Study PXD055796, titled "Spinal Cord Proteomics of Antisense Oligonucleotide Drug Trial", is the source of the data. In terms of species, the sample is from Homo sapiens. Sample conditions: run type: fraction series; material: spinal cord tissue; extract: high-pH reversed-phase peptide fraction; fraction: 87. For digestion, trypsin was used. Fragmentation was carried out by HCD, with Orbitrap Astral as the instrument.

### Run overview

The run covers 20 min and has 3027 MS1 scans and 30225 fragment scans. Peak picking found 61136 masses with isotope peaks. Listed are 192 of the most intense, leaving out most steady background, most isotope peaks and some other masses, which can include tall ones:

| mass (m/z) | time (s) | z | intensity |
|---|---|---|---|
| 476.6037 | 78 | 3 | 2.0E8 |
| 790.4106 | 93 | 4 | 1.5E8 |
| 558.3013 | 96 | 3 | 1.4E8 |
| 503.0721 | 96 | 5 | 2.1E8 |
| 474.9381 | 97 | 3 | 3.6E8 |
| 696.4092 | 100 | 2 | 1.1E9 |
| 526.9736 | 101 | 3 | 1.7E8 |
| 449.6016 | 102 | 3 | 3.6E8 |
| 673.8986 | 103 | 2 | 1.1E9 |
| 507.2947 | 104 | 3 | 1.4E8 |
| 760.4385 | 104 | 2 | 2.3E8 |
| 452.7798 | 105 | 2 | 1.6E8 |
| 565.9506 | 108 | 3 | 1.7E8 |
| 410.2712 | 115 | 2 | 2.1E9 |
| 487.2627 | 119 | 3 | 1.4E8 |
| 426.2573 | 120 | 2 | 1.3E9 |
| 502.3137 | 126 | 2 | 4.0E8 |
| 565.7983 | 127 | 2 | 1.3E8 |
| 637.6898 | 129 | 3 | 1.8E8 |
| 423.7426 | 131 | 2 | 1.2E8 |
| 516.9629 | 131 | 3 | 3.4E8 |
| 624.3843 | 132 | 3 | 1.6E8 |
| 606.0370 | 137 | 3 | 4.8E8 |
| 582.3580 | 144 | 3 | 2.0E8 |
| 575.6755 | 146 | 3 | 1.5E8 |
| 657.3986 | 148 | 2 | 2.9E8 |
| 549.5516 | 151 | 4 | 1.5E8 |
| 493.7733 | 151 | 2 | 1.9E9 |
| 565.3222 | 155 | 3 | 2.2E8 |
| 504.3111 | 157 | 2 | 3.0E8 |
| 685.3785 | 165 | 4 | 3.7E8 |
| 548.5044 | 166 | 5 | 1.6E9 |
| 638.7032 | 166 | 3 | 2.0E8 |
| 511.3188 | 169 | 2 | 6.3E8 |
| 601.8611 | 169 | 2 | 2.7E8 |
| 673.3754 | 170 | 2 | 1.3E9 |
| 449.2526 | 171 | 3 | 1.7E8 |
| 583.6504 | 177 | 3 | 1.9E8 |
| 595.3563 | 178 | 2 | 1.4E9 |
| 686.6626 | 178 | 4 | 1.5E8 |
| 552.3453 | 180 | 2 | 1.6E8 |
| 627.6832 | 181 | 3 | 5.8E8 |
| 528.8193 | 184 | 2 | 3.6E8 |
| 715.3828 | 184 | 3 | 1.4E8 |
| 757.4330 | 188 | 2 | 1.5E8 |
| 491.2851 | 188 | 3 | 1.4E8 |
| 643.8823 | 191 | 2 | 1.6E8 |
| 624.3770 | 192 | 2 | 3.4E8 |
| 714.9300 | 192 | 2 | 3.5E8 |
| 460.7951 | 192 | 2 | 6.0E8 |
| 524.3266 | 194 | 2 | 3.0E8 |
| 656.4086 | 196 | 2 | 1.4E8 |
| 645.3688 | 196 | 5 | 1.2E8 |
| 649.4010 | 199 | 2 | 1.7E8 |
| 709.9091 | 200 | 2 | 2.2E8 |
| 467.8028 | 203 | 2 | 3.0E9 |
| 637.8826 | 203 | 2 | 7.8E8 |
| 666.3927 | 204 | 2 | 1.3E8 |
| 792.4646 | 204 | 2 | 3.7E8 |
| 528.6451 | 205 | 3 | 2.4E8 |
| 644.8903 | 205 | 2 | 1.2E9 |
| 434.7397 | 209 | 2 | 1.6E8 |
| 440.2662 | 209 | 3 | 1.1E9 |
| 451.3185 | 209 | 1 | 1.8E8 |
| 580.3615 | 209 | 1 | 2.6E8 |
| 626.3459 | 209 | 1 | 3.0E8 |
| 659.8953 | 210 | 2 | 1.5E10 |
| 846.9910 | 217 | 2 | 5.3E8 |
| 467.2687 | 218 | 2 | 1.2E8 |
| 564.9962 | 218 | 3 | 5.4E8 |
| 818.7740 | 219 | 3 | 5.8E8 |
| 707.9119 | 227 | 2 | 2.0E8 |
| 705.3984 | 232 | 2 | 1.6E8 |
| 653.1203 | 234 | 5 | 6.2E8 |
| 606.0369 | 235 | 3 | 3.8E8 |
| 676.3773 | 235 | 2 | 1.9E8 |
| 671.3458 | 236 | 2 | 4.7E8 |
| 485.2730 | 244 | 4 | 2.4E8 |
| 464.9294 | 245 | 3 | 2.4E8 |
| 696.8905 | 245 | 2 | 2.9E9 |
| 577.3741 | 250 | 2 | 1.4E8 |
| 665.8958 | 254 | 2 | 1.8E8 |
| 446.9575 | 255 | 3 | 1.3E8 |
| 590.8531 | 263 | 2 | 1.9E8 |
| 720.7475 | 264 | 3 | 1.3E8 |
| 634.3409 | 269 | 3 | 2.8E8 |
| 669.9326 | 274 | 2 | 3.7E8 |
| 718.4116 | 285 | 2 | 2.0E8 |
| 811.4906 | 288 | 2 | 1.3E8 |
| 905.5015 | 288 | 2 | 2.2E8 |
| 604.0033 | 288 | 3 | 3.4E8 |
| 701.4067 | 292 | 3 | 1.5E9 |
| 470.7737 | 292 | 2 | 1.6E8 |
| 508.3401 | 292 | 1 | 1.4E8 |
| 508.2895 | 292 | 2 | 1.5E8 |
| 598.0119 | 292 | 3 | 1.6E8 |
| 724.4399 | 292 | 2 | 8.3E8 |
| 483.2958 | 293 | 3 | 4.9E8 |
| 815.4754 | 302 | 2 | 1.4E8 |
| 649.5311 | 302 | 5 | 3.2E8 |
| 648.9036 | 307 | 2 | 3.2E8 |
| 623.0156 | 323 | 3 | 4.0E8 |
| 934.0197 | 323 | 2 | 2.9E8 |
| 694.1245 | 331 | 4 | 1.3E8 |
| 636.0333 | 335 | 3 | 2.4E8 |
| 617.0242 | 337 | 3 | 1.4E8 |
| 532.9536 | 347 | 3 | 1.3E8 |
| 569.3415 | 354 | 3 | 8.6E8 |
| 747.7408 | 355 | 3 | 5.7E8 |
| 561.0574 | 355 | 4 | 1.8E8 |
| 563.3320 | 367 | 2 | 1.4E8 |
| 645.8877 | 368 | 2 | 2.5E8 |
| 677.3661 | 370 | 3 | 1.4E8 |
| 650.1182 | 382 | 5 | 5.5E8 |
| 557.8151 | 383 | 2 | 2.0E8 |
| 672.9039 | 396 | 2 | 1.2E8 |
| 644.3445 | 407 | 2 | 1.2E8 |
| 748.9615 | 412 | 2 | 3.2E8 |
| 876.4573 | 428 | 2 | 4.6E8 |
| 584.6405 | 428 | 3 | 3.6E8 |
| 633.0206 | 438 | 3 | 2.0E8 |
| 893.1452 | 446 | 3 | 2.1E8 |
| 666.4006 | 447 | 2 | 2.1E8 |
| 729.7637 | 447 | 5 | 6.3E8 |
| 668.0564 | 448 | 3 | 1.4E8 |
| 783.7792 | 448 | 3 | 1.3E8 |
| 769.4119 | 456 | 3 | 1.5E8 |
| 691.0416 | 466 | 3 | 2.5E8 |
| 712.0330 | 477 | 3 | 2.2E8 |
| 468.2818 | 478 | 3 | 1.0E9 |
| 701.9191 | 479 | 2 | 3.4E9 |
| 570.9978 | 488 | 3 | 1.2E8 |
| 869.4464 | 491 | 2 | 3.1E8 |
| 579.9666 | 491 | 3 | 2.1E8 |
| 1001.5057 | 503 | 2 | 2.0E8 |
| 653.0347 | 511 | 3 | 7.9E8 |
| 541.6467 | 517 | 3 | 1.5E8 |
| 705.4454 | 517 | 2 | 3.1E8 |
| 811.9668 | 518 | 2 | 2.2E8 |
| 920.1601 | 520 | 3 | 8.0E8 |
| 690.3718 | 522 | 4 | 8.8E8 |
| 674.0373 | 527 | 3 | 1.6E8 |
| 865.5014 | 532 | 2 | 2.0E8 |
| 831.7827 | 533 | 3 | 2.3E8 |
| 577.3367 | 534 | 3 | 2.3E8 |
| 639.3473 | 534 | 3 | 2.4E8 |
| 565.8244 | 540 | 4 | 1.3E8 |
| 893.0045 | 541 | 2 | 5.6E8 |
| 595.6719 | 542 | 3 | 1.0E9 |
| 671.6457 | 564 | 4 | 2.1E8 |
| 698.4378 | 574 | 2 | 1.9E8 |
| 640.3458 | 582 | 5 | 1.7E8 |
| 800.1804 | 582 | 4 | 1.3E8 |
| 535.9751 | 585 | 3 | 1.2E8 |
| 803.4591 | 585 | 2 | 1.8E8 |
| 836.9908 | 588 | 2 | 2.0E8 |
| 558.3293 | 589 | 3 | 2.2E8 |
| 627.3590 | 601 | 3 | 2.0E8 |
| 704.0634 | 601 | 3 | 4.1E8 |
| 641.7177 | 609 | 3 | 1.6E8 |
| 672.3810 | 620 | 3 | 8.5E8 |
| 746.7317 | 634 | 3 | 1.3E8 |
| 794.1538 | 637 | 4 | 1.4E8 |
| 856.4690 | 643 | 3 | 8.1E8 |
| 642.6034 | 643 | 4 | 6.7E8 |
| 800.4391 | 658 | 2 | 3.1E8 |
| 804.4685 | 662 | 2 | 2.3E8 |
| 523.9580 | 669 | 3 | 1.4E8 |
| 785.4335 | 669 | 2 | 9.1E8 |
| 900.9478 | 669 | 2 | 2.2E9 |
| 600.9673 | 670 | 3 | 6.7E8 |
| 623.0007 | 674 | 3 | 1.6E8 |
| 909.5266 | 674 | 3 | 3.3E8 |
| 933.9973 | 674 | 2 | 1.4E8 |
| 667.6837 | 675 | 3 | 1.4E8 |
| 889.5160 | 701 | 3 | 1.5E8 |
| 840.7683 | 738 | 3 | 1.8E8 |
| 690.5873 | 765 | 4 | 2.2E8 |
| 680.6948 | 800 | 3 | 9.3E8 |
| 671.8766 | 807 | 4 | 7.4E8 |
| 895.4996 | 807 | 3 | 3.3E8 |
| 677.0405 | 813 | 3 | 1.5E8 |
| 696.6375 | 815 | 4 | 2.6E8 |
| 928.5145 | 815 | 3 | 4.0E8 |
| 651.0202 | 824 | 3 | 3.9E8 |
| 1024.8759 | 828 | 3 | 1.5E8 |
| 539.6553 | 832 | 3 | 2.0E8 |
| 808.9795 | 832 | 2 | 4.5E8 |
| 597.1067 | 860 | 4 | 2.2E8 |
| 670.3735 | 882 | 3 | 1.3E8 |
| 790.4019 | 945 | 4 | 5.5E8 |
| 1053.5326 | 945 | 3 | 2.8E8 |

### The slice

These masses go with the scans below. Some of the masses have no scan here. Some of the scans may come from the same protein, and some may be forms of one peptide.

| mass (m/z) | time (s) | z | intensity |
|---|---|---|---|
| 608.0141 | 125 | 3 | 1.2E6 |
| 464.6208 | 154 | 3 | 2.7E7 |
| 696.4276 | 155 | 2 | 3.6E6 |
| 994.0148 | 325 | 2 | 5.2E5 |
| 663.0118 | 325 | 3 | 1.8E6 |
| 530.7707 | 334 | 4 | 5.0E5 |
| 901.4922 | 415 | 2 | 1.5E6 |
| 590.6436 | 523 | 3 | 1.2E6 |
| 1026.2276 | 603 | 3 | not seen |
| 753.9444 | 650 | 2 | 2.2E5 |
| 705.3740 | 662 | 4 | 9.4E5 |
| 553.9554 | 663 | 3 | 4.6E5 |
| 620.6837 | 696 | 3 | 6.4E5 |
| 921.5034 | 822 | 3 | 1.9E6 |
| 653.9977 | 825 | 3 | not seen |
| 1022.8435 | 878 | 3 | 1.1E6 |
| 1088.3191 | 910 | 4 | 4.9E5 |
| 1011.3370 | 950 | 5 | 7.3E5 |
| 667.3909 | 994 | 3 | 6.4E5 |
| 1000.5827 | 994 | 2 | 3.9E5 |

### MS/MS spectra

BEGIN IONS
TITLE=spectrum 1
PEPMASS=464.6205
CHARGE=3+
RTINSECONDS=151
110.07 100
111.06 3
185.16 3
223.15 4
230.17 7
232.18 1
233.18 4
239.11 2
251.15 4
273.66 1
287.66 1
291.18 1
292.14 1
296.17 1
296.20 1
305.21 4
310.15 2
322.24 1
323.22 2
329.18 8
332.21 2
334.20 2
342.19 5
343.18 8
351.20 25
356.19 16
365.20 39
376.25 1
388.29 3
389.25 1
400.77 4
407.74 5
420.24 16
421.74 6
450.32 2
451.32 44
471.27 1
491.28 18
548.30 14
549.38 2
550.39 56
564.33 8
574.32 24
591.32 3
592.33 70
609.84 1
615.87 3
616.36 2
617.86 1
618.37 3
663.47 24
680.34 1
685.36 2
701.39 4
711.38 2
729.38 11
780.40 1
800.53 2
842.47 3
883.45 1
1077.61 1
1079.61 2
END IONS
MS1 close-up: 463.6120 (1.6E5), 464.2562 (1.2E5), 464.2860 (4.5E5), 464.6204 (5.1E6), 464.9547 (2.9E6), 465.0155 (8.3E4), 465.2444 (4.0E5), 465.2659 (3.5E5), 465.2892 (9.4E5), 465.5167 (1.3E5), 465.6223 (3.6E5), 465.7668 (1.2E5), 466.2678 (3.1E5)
Sequence: [TMTpro]-DATHLVK[TMTpro]
Chance of being right: 99%
From: S-formylglutathione hydrolase (ESD, P10768)
Matched peaks:
y1 451.32
y2 550.39
y3 663.47
y4 800.53
y4++ 400.77
b1 420.24
b2 491.28
b3 592.33
b4 729.38
b4++ 365.20
b5 842.47
b5++ 421.74
b6++ 471.27
b3-H2O 574.32
b4-H2O 711.38
b4-H2O++ 356.19
a3 564.33
a4 701.39
int. HL-CO 223.15
int. TH 239.11
int. HL 251.15
int. ATH-H2O 292.14
int. ATH 310.15
immonium H 110.07
tag ion 305.21

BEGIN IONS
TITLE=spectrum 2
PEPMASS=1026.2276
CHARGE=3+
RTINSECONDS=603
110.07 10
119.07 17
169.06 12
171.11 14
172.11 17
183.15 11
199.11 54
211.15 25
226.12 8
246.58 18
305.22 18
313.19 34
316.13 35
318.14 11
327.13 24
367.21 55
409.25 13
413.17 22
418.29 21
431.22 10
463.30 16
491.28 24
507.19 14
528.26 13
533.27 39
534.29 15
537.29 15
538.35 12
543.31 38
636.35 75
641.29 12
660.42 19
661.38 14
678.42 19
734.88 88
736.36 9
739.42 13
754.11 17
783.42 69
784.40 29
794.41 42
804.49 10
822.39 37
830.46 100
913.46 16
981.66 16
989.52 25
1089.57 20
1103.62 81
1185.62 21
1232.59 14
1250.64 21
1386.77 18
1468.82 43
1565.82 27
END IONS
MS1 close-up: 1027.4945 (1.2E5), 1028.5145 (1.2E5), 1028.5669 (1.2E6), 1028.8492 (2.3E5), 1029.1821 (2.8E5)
Sequence: [TMTpro]-LLEGSLGEPTPLPPPTSQQPPVGAPHR
Chance of being right: 90%
From: Protein bassoon (BSN, Q9UPA5)
Matched peaks:
y5 537.29
y6 636.35
y7++ 367.21
y8 830.46
y14++ 734.88
y15 1565.82
y15++ 783.42
b1 418.29
b3 660.42
b5 804.49
b8 1103.62
int. PTPL 409.25
immonium H 110.07

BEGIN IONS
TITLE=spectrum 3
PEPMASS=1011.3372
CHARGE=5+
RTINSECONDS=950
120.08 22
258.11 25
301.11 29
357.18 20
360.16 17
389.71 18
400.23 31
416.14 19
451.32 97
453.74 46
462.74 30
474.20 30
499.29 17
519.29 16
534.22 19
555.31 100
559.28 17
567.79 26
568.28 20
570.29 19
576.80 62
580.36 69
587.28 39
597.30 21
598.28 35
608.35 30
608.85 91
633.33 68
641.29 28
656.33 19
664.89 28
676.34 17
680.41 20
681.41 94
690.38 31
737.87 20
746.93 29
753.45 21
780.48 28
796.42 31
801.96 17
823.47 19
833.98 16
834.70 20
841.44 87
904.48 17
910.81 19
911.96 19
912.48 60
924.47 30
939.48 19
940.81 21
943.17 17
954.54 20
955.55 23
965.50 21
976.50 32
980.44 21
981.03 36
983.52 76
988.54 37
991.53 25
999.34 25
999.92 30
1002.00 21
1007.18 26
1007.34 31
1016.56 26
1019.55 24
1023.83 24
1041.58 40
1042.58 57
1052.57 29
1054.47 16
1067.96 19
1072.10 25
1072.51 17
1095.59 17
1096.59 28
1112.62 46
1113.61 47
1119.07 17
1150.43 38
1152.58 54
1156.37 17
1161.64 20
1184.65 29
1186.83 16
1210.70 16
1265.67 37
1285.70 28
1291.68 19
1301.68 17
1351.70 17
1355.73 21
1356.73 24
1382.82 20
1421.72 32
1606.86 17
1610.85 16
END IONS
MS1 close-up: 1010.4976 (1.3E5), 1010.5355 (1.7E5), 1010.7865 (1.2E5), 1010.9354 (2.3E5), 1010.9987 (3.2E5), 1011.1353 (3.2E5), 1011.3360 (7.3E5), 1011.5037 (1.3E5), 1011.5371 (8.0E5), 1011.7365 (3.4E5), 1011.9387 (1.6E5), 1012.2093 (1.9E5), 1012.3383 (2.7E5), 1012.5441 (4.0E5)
Sequence: [TMTpro]-SYPGSQLDILIDQGK[TMTpro]DDQFLLDGQLLPDNFIAAC[Carbamidomethyl]TEK[TMTpro] at M+2
Chance of being right: 90%
From: S-formylglutathione hydrolase (ESD, P10768)
Matched peaks:
y1 451.32
y2 580.36
y3 681.41
y4 841.44
y5 912.48
y6 983.52
y7 1096.59
y18++ 1161.64
b2 555.31
b5 796.42
b6 924.47
b8 1152.58
b9 1265.67
b12 1606.86
b15++ 1112.62
b18++ 1291.68
y6-H2O 965.50
b7-H2O 1019.55
parent-H2O^5 1007.34
int. DQG 301.11
int. QLD 357.18
int. PDNF 474.20
int. PDNFI 587.28
int. PGSQLD 598.28
immonium F 120.08

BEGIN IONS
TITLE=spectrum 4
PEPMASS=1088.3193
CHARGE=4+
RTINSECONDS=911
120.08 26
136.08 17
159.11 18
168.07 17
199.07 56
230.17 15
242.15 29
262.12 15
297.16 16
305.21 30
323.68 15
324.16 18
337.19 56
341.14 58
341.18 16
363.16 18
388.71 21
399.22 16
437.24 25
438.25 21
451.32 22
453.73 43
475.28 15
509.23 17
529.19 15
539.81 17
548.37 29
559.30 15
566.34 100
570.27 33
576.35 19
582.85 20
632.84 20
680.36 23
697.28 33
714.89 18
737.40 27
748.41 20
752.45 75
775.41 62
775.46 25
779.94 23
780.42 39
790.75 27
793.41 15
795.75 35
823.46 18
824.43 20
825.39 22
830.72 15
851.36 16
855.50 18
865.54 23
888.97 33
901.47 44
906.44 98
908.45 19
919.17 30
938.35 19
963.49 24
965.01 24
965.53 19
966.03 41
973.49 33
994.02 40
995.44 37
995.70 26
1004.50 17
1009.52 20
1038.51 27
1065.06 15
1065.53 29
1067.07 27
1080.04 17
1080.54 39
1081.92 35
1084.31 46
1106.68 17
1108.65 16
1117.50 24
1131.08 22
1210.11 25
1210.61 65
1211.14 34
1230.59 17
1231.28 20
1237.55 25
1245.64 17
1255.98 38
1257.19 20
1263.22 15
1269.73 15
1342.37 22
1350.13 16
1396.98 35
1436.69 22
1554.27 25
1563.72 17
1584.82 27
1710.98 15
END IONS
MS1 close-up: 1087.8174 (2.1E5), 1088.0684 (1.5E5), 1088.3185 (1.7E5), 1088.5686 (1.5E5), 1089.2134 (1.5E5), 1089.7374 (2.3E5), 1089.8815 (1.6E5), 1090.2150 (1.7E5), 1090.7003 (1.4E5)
Sequence: [TMTpro]-EGHFMPPELLQSQFETLEPPAAPENFIQISVDK[TMTpro] at M+3
Chance of being right: 90%
From: Probable gluconokinase (IDNK, Q5T6J7)
Matched peaks:
y1 451.32
y2 566.34
y4 752.45
y5 865.54
y7 1106.68
y15++ 965.53
b4 775.41
b5 906.44
b5++ 453.73
b14++ 973.49
y12-NH3++ 824.43
b16-NH3++ 1080.04
int. PEN 341.14
int. SQF 363.16
int. PPEL 437.24
immonium F 120.08
tag ion 305.21
y15++ iso1 966.03
b16-NH3++ iso1 1080.54

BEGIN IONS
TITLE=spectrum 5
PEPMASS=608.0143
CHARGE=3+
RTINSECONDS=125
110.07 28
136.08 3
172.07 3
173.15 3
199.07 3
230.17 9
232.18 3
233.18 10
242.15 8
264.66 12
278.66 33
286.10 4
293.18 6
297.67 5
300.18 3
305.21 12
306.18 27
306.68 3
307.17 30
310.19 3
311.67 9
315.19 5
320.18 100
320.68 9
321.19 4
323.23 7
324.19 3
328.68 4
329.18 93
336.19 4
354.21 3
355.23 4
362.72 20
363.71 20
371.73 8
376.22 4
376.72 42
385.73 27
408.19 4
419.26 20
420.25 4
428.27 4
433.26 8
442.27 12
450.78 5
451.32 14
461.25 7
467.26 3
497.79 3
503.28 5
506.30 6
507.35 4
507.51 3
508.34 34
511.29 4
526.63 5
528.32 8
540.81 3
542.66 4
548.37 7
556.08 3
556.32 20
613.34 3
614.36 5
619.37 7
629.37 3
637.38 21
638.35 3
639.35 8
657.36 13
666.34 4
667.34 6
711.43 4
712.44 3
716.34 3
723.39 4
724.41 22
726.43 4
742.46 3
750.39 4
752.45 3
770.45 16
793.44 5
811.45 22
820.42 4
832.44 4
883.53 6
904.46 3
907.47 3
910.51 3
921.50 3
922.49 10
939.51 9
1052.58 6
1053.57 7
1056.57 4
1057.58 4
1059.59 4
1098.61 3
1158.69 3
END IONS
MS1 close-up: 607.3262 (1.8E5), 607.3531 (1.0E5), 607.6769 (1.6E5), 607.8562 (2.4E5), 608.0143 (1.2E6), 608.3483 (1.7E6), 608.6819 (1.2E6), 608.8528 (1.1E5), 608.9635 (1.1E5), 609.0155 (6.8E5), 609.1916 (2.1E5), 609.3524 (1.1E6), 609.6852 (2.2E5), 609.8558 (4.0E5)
Sequence: [TMTpro]-NHTLLQSSEGK[TMTpro]
Chance of being right: 99%
From: Sacsin (SACS, Q9NZJ4)
Matched peaks:
y1 451.32
y2 508.34
y3 637.38
y4 724.41
y5 811.45
y6 939.51
y7 1052.58
b1 419.26
b2 556.32
b2++ 278.66
b3 657.36
b3++ 329.18
b4 770.45
b4++ 385.73
b5 883.53
b5++ 442.27
b6++ 506.30
b7 1098.61
y3-H2O 619.37
y3-H2O++ 310.19
y5-H2O 793.44
y6-H2O 921.50
y6-H2O++ 461.25
b3-H2O 639.35
b3-H2O++ 320.18
b3-NH3++ 320.68
b4-H2O++ 376.72
b5-H2O++ 433.26
b6-NH3++ 497.79
b7-H2O++ 540.81
a2 528.32
a3 629.37
a4 742.46
int. LQ 242.15
int. LLQ 355.23
immonium H 110.07
tag ion 305.21

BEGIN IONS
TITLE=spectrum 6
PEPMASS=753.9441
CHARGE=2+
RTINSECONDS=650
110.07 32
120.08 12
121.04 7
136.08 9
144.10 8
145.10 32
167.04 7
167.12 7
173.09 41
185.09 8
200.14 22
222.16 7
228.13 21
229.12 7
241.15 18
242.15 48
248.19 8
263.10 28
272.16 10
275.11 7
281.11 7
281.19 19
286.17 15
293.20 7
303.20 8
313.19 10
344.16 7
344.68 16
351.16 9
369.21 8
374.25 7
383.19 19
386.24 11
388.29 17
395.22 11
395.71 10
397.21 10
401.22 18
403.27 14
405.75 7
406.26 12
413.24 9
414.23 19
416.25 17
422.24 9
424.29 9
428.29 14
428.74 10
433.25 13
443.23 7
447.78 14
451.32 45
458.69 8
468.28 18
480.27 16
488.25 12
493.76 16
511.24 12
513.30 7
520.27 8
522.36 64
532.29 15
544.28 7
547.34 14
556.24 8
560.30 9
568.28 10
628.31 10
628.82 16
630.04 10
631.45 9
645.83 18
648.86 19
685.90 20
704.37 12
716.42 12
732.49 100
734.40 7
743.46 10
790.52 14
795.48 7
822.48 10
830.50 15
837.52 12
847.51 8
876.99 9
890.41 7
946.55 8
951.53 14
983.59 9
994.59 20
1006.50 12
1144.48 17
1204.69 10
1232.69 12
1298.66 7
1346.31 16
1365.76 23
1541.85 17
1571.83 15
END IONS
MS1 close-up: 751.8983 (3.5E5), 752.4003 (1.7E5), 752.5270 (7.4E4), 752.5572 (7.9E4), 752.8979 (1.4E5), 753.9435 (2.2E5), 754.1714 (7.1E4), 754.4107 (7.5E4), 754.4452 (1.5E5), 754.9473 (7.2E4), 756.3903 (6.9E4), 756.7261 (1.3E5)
Sequence: TALQVFDPLAK[TMTpro]
Chance of being right: 99%
From: Synaptojanin-2 (SYNJ2, O15056)
Matched peaks:
y1 451.32
y2 522.36
y4 732.49
y5 847.51
y6 994.59
b2 173.09
b3 286.17
b4 414.23
b5 513.30
y5-NH3 830.50
y8-NH3 1204.69
b4-NH3 397.21
a2 145.10
a4 386.24
int. ALQ 313.19
immonium F 120.08

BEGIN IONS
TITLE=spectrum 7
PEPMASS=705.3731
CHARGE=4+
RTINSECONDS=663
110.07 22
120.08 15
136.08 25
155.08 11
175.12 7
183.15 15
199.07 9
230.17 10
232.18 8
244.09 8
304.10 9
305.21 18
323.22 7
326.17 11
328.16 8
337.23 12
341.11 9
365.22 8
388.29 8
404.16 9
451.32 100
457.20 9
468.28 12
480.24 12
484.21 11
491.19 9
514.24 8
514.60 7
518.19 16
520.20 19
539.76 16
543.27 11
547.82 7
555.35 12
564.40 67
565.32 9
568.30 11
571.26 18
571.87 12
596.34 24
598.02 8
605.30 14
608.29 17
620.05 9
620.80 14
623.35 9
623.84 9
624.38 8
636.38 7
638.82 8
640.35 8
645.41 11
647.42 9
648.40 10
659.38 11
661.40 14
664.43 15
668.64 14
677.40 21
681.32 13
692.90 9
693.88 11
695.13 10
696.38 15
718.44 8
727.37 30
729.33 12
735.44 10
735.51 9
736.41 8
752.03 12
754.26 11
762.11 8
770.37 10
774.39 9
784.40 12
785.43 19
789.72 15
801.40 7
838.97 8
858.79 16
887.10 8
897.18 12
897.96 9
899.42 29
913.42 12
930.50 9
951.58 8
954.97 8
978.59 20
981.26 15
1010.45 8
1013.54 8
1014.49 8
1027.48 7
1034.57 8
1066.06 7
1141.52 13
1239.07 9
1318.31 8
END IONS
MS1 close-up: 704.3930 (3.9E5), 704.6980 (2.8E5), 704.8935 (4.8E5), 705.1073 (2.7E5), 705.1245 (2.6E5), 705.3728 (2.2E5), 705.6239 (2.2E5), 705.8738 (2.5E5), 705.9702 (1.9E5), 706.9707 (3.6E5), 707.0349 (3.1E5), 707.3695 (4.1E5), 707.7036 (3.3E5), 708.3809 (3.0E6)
Sequence: [TMTpro]-YQMGDQNVYPGPIDNSGLLK[TMTpro] at M+1
Chance of being right: 99%
From: Ubiquitin carboxyl-terminal hydrolase 15 (USP15, Q9Y4E8)
Matched peaks:
y1 451.32
y2 564.40
y10++ 659.38
y13++ 838.97
b1 468.28
b2 596.34
b3 727.37
b4 784.40
b5 899.42
b6 1027.48
b7 1141.52
b6-NH3 1010.45
int. MGD 304.10
int. PID 326.17
int. PGPI 365.22
int. DQNV 457.20
int. PGPID 480.24
immonium Y 136.08
tag ion 305.21

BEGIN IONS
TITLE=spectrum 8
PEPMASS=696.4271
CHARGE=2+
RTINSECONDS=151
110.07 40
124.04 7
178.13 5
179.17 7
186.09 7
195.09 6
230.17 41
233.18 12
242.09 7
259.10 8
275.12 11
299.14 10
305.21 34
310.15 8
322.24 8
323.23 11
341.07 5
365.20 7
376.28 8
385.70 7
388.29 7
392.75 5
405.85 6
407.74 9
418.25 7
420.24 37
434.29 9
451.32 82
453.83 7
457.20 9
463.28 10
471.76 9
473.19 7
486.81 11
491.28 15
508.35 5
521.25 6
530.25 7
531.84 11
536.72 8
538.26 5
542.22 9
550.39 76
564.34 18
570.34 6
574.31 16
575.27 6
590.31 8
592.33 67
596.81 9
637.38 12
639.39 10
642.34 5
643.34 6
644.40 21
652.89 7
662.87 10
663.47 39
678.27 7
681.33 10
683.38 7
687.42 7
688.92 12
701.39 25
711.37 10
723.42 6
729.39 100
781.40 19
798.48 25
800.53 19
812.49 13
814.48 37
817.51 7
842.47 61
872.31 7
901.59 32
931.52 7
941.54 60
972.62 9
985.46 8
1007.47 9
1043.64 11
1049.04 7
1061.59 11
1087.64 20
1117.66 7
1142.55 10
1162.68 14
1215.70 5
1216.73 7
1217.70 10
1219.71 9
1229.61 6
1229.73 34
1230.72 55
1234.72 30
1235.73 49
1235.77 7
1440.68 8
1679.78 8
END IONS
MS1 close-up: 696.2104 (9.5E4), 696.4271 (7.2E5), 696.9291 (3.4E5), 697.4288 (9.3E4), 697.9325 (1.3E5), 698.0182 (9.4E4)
The same neutral mass as scan 1, in a different charge state and at about the same time. Recurring here: scan 1's b3, b4, b4++, b5, y1, y2, y3 and y4.
Sequence: [TMTpro]-DATHLVK[TMTpro]
Chance of being right: 99%
From: S-formylglutathione hydrolase (ESD, P10768)
Matched peaks:
y1 451.32
y2 550.39
y3 663.47
y4 800.53
y5 901.59
y6 972.62
y6++ 486.81
b1 420.24
b2 491.28
b3 592.33
b4 729.39
b4++ 365.20
b5 842.47
b6 941.54
y1-NH3 434.29
b3-H2O 574.31
b4-H2O 711.37
a2 463.28
a3 564.34
a4 701.39
a5 814.48
parent-H2O++ 687.42
int. ATH 310.15
immonium H 110.07
tag ion 305.21

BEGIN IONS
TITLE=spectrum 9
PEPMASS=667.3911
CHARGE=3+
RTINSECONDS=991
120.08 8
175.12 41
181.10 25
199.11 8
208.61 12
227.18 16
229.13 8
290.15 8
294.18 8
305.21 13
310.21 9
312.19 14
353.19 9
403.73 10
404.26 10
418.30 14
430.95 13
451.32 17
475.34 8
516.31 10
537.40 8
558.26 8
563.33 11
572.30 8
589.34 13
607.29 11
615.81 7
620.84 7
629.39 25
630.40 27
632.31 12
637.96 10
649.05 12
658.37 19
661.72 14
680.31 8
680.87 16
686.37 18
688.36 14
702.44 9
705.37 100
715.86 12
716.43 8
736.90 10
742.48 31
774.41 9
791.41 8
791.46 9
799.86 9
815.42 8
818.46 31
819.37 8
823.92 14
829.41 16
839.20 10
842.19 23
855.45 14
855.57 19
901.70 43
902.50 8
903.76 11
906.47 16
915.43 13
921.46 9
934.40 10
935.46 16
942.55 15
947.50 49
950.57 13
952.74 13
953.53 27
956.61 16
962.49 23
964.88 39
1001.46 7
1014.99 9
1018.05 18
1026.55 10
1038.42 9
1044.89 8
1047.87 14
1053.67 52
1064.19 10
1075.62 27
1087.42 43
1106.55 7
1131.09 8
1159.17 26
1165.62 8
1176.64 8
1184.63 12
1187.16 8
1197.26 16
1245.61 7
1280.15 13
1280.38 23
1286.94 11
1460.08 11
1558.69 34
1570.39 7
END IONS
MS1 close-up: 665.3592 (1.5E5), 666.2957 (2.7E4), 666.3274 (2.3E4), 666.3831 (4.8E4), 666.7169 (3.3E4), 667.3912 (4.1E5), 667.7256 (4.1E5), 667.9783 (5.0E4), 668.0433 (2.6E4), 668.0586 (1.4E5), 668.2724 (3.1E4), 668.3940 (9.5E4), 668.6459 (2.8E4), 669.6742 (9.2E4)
Sequence: [TMTpro]-LGDDLEPTLLLLLDR
Chance of being right: 99%
From: Cullin-associated NEDD8-dissociated protein 2 (CAND2, O75155)
Matched peaks:
y1 175.12
y2 290.15
y4 516.31
y5 629.39
y6 742.48
y7 855.57
y8 956.61
y9 1053.67
b1 418.30
b4 705.37
b5 818.46
b6 947.50
b7-H2O 1026.55
parent-NH3+++ 661.72
int. PTL-H2O 294.18
int. PTL 312.19
tag ion 305.21

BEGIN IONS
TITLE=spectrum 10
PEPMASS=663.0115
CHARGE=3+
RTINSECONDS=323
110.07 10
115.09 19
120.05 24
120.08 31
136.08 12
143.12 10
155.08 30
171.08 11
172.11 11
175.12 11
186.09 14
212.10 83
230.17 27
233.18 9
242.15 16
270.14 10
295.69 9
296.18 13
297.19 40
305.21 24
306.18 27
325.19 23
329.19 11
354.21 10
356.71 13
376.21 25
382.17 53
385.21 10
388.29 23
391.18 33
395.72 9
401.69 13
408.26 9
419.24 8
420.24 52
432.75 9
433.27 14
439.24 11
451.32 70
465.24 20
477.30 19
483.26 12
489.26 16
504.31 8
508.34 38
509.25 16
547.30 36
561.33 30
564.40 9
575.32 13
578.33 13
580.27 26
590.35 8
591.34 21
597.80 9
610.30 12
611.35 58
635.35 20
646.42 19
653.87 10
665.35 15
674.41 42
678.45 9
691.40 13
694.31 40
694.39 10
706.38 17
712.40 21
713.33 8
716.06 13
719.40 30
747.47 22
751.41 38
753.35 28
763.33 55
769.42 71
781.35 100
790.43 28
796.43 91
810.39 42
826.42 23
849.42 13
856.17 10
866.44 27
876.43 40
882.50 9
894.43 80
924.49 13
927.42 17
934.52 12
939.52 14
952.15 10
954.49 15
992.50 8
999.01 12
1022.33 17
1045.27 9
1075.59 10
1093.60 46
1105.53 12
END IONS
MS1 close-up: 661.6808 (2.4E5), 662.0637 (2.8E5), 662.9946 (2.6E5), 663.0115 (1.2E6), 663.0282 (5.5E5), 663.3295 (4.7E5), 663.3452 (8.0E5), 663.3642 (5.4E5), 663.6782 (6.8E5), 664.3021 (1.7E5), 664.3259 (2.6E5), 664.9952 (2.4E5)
Sequence: [TMTpro]-DC[Carbamidomethyl]NSLPGGLGTC[Carbamidomethyl]K[TMTpro]
Chance of being right: 99%
From: Ephrin type-A receptor 5 (EPHA5, P54756)
Matched peaks:
y1 451.32
y2 611.35
y2++ 306.18
y3 712.40
y3++ 356.71
y4 769.42
y4++ 385.21
y5 882.50
y6 939.52
y8 1093.60
y8++ 547.30
b1 420.24
b2 580.27
b3 694.31
b4 781.35
b5 894.43
b8 1105.53
y3-H2O 694.39
y4-H2O 751.41
y4-H2O++ 376.21
y5-H2O++ 432.75
y8-H2O 1075.59
b4-H2O 763.33
a4 753.35
int. PGG 212.10
int. LPGG 325.19
int. PGGLGT 483.26
tag ion 305.21

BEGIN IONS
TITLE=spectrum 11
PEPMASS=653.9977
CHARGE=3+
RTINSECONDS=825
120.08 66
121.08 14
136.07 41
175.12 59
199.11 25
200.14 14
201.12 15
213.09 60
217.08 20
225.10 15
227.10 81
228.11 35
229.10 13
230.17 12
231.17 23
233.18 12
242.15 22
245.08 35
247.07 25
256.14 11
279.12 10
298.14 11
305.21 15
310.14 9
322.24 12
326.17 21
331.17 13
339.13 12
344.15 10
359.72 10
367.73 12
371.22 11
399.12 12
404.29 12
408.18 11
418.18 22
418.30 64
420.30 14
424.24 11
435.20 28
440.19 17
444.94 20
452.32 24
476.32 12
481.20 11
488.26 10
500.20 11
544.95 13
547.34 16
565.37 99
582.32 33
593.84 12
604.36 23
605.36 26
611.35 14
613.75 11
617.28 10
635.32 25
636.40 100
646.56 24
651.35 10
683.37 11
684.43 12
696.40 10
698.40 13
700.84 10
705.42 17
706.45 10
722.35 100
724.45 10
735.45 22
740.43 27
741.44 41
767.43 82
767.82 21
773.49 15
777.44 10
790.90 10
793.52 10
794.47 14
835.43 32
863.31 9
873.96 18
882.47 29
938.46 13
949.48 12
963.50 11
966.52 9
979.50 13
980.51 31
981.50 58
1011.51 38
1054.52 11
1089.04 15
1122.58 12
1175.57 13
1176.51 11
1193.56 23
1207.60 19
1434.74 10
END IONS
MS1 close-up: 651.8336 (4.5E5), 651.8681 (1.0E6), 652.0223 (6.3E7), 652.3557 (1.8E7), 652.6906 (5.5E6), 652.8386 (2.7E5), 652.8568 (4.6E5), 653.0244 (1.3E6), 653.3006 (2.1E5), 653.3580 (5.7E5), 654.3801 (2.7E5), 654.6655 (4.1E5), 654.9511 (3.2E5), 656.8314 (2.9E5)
Sequence: [TMTpro]-IFAMDENLSSIMER
Chance of being right: 99%
From: Ubiquitin carboxyl-terminal hydrolase 15 (USP15, Q9Y4E8)
Matched peaks:
y1 175.12
y3 435.20
y5 635.32
y6 722.35
y7 835.43
y8 949.48
y10 1193.56
b1 418.30
b2 565.37
b3 636.40
b5 882.47
b6 1011.51
y3-NH3 418.18
y10-NH3 1176.51
immonium F 120.08
tag ion 305.21

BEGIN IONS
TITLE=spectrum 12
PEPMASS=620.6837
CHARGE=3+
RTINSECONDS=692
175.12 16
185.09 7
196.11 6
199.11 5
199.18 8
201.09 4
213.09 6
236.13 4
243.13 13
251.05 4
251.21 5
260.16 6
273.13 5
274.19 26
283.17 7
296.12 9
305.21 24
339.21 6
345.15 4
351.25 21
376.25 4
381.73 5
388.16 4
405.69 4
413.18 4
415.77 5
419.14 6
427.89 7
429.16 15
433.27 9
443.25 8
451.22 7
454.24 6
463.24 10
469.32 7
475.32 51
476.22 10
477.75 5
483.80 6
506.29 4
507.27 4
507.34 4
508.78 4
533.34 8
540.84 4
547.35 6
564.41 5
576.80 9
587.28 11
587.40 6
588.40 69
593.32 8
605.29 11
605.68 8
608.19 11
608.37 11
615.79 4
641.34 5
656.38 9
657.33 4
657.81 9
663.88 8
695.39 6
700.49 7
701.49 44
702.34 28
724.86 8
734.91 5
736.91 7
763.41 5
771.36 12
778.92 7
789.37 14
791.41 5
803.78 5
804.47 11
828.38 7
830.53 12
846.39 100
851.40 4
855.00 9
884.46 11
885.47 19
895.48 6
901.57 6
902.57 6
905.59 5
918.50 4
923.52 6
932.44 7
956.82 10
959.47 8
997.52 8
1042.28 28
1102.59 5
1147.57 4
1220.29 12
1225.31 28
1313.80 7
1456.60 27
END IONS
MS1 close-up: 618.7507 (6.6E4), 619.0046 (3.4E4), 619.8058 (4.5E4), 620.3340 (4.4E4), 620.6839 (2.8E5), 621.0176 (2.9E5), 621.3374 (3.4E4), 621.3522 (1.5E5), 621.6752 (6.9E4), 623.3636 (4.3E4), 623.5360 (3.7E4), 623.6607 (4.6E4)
Sequence: [TMTpro]-AVLLEALGSPSEDVR
Chance of being right: 99%
From: Cullin-associated NEDD8-dissociated protein 2 (CAND2, O75155)
Matched peaks:
y1 175.12
y2 274.19
y5 605.29
y6 702.34
y7 789.37
y8 846.39
y9 959.47
b1 376.25
b2 475.32
b3 588.40
b4 701.49
b5 830.53
b6 901.57
y5-H2O 587.28
y7-H2O 771.36
y8-H2O 828.38
int. PSED 429.16
tag ion 305.21
b6 iso1 902.57

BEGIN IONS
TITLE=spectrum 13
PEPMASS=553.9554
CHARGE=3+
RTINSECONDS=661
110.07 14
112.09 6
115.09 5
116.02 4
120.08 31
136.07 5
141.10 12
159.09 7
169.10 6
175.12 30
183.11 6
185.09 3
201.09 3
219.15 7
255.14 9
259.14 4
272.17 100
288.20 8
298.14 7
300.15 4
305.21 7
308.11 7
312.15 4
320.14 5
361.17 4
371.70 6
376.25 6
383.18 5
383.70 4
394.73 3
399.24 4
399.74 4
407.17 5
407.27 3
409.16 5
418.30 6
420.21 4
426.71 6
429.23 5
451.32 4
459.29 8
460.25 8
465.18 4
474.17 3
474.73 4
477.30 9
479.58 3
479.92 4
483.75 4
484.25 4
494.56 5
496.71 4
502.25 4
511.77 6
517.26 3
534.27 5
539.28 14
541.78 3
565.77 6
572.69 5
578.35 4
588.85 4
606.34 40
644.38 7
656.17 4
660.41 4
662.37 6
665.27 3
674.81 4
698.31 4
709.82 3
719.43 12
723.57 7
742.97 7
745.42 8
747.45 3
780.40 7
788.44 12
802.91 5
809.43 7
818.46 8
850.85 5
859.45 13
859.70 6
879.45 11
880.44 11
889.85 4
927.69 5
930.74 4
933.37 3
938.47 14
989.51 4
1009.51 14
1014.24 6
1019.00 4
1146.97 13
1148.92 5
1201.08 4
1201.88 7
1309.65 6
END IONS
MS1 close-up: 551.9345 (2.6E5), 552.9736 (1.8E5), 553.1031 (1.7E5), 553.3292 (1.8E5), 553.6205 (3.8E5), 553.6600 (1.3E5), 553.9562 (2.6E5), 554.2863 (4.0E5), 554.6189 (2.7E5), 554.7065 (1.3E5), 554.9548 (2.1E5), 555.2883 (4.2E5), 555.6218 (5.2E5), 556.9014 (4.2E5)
Sequence: [TMTpro]-ATEIC[Carbamidomethyl]FVFDPR at M+1
Chance of being right: 99%
From: Sacsin (SACS, Q9NZJ4)
Matched peaks:
y1 175.12
y2 272.17
y4 534.27
y6 780.40
b1 376.25
b2 477.30
b3 606.34
b4 719.43
b5 879.45
y2-NH3 255.14
b2-H2O 459.29
a3 578.35
int. C[Carbamidomethyl]FV 407.17
immonium R-NH3 112.09
immonium F 120.08
tag ion 305.21

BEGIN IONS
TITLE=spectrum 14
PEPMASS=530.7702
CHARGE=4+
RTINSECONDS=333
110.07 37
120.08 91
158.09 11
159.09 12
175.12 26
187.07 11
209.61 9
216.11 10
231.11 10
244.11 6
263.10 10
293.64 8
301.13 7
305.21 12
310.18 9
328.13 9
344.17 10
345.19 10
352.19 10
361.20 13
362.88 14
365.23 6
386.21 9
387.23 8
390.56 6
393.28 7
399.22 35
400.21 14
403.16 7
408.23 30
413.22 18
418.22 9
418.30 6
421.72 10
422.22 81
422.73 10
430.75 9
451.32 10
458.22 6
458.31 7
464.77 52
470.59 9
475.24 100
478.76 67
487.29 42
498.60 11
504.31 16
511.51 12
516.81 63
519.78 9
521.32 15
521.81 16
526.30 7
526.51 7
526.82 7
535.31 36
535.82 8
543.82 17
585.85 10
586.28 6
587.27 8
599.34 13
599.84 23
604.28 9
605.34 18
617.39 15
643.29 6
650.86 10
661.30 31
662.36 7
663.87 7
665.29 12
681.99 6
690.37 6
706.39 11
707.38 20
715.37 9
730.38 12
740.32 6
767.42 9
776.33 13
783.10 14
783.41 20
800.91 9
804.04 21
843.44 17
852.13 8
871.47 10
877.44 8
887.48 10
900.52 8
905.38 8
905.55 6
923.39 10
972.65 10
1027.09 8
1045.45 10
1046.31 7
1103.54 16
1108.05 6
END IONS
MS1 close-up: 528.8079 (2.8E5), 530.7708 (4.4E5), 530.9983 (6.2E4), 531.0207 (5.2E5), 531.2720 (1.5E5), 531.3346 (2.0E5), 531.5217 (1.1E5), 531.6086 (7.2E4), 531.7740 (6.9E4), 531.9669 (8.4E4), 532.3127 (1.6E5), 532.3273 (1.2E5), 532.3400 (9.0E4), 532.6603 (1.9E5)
Sequence: [TMTpro]-YHTHLLQFDGEGGWR
Chance of being right: 99%
From: ATP-binding cassette sub-family D member 2 (ABCD2, Q9UBJ2)
Matched peaks:
y1 175.12
y2 361.20
y3 418.22
y3++ 209.61
y4 475.24
y5 604.28
y6 661.30
y7 776.33
y8 923.39
b2 605.34
b3 706.39
b4 843.44
b4++ 422.22
b5++ 478.76
b6++ 535.31
b7++ 599.34
b9++ 730.38
y1-NH3 158.09
y2-NH3 344.17
y4-NH3 458.22
y5-H2O 586.28
y5-H2O++ 293.64
y6-H2O 643.29
y8-H2O 905.38
b4-H2O++ 413.22
b6-H2O++ 526.30
b8-H2O++ 663.87
parent-NH3++++ 526.51
int. GE 187.07
int. GW-CO 216.11
int. GW 244.11
int. FD 263.10
int. GGW 301.13
int. THL 352.19
immonium H 110.07
immonium F 120.08
immonium W 159.09
tag ion 305.21

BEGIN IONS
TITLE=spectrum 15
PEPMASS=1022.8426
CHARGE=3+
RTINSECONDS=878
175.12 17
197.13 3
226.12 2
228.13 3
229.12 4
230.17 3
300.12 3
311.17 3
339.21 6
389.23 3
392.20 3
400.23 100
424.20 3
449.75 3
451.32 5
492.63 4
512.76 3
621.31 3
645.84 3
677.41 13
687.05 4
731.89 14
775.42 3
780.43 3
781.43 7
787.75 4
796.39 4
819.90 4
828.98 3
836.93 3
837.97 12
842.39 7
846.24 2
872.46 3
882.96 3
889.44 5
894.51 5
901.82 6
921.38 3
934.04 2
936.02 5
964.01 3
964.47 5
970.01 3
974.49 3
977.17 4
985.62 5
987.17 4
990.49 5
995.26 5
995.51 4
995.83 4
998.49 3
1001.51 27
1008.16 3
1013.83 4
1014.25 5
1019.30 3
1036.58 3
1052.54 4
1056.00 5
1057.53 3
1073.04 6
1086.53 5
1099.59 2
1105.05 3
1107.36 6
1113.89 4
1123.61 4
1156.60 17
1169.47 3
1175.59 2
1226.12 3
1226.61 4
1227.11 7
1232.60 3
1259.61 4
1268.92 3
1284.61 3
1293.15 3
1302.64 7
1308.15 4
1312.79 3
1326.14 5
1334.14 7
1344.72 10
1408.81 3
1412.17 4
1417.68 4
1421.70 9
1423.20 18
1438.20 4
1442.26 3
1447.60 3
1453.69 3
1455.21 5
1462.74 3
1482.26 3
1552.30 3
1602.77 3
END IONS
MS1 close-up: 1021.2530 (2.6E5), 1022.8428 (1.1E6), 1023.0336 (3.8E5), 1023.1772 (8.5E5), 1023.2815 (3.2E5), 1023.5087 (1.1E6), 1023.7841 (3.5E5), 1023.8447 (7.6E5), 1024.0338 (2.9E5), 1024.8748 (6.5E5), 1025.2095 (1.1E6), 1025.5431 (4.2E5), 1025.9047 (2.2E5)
Sequence: no reliable match

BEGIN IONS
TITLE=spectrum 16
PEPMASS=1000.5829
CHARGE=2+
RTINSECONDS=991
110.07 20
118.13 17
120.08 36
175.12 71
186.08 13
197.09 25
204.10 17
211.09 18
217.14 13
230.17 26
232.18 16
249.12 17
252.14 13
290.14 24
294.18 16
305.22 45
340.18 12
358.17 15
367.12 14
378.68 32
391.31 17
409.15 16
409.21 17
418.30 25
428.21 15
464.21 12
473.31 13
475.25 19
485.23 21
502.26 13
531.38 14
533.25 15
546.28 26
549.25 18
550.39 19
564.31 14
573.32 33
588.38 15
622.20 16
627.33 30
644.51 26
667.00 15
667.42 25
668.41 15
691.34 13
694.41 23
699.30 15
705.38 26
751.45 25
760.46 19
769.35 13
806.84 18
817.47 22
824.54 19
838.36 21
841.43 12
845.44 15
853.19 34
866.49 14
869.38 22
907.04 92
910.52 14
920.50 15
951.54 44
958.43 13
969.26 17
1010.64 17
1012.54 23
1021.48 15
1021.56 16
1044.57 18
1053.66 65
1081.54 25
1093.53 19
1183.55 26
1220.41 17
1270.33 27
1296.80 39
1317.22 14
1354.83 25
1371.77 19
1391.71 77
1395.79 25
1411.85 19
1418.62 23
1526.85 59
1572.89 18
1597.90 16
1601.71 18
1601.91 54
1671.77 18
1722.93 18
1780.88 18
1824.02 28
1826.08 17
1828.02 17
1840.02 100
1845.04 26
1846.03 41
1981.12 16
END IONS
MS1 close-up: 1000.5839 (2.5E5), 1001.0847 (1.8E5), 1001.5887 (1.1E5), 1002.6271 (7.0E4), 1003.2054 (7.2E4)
The same neutral mass as scan 9, at another charge and at about the same time. The peaks in common include scan 9's b1, b4, y1, y2 and y9.
Sequence: [TMTpro]-LGDDLEPTLLLLLDR
Chance of being right: 90%
From: Cullin-associated NEDD8-dissociated protein 2 (CAND2, O75155)
Matched peaks:
y1 175.12
y2 290.14
y9 1053.66
b1 418.30
b4 705.38
b7 1044.57
b10 1371.77

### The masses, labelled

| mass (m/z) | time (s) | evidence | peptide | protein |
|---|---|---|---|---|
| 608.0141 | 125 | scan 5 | [TMTpro]-NHTLLQSSEGK[TMTpro] | SACS |
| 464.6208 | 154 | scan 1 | [TMTpro]-DATHLVK[TMTpro] | ESD |
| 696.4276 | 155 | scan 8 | [TMTpro]-DATHLVK[TMTpro] | ESD |
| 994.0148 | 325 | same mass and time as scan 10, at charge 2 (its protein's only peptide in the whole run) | [TMTpro]-DC[Carbamidomethyl]NSLPGGLGTC[Carbamidomethyl]K[TMTpro] | EPHA5 (rests on one peptide) |
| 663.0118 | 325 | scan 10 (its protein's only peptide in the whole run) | [TMTpro]-DC[Carbamidomethyl]NSLPGGLGTC[Carbamidomethyl]K[TMTpro] | EPHA5 (rests on one peptide) |
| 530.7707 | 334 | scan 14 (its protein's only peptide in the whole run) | [TMTpro]-YHTHLLQFDGEGGWR | ABCD2 (rests on one peptide) |
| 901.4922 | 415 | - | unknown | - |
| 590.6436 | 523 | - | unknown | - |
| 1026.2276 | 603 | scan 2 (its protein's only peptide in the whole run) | [TMTpro]-LLEGSLGEPTPLPPPTSQQPPVGAPHR | BSN (rests on one peptide) |
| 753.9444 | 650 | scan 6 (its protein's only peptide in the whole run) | TALQVFDPLAK[TMTpro] | SYNJ2 (rests on one peptide) |
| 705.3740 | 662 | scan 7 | [TMTpro]-YQMGDQNVYPGPIDNSGLLK[TMTpro] at M+1 | USP15 |
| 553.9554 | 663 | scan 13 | [TMTpro]-ATEIC[Carbamidomethyl]FVFDPR at M+1 | SACS |
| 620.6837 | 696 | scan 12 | [TMTpro]-AVLLEALGSPSEDVR | CAND2 |
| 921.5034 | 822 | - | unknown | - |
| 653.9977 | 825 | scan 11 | [TMTpro]-IFAMDENLSSIMER | USP15 |
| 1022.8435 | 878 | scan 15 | unknown | - |
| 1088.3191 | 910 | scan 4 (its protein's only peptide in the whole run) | [TMTpro]-EGHFMPPELLQSQFETLEPPAAPENFIQISVDK[TMTpro] at M+3 | IDNK (rests on one peptide) |
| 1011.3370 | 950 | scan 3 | [TMTpro]-SYPGSQLDILIDQGK[TMTpro]DDQFLLDGQLLPDNFIAAC[Carbamidomethyl]TEK[TMTpro] at M+2 | ESD |
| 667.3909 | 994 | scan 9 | [TMTpro]-LGDDLEPTLLLLLDR | CAND2 |
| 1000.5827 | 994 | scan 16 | [TMTpro]-LGDDLEPTLLLLLDR | CAND2 |

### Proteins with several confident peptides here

- Scans 1, 3 and 8: 2 peptides of S-formylglutathione hydrolase (ESD, P10768). These scans cover residues 203-246 of its 282 residues.
- Scans 5 and 13: 2 peptides of Sacsin (SACS, Q9NZJ4). These scans cover residues 1138-1148 and 2558-2568 of its 4579 residues.
- Scans 7 and 11: 2 peptides of Ubiquitin carboxyl-terminal hydrolase 15 (USP15, Q9Y4E8). These scans cover residues 53-72 and 533-546 of its 981 residues.
- Scans 9, 12 and 16: 2 peptides of Cullin-associated NEDD8-dissociated protein 2 (CAND2, O75155). These scans cover residues 606-620 and 864-878 of its 1236 residues.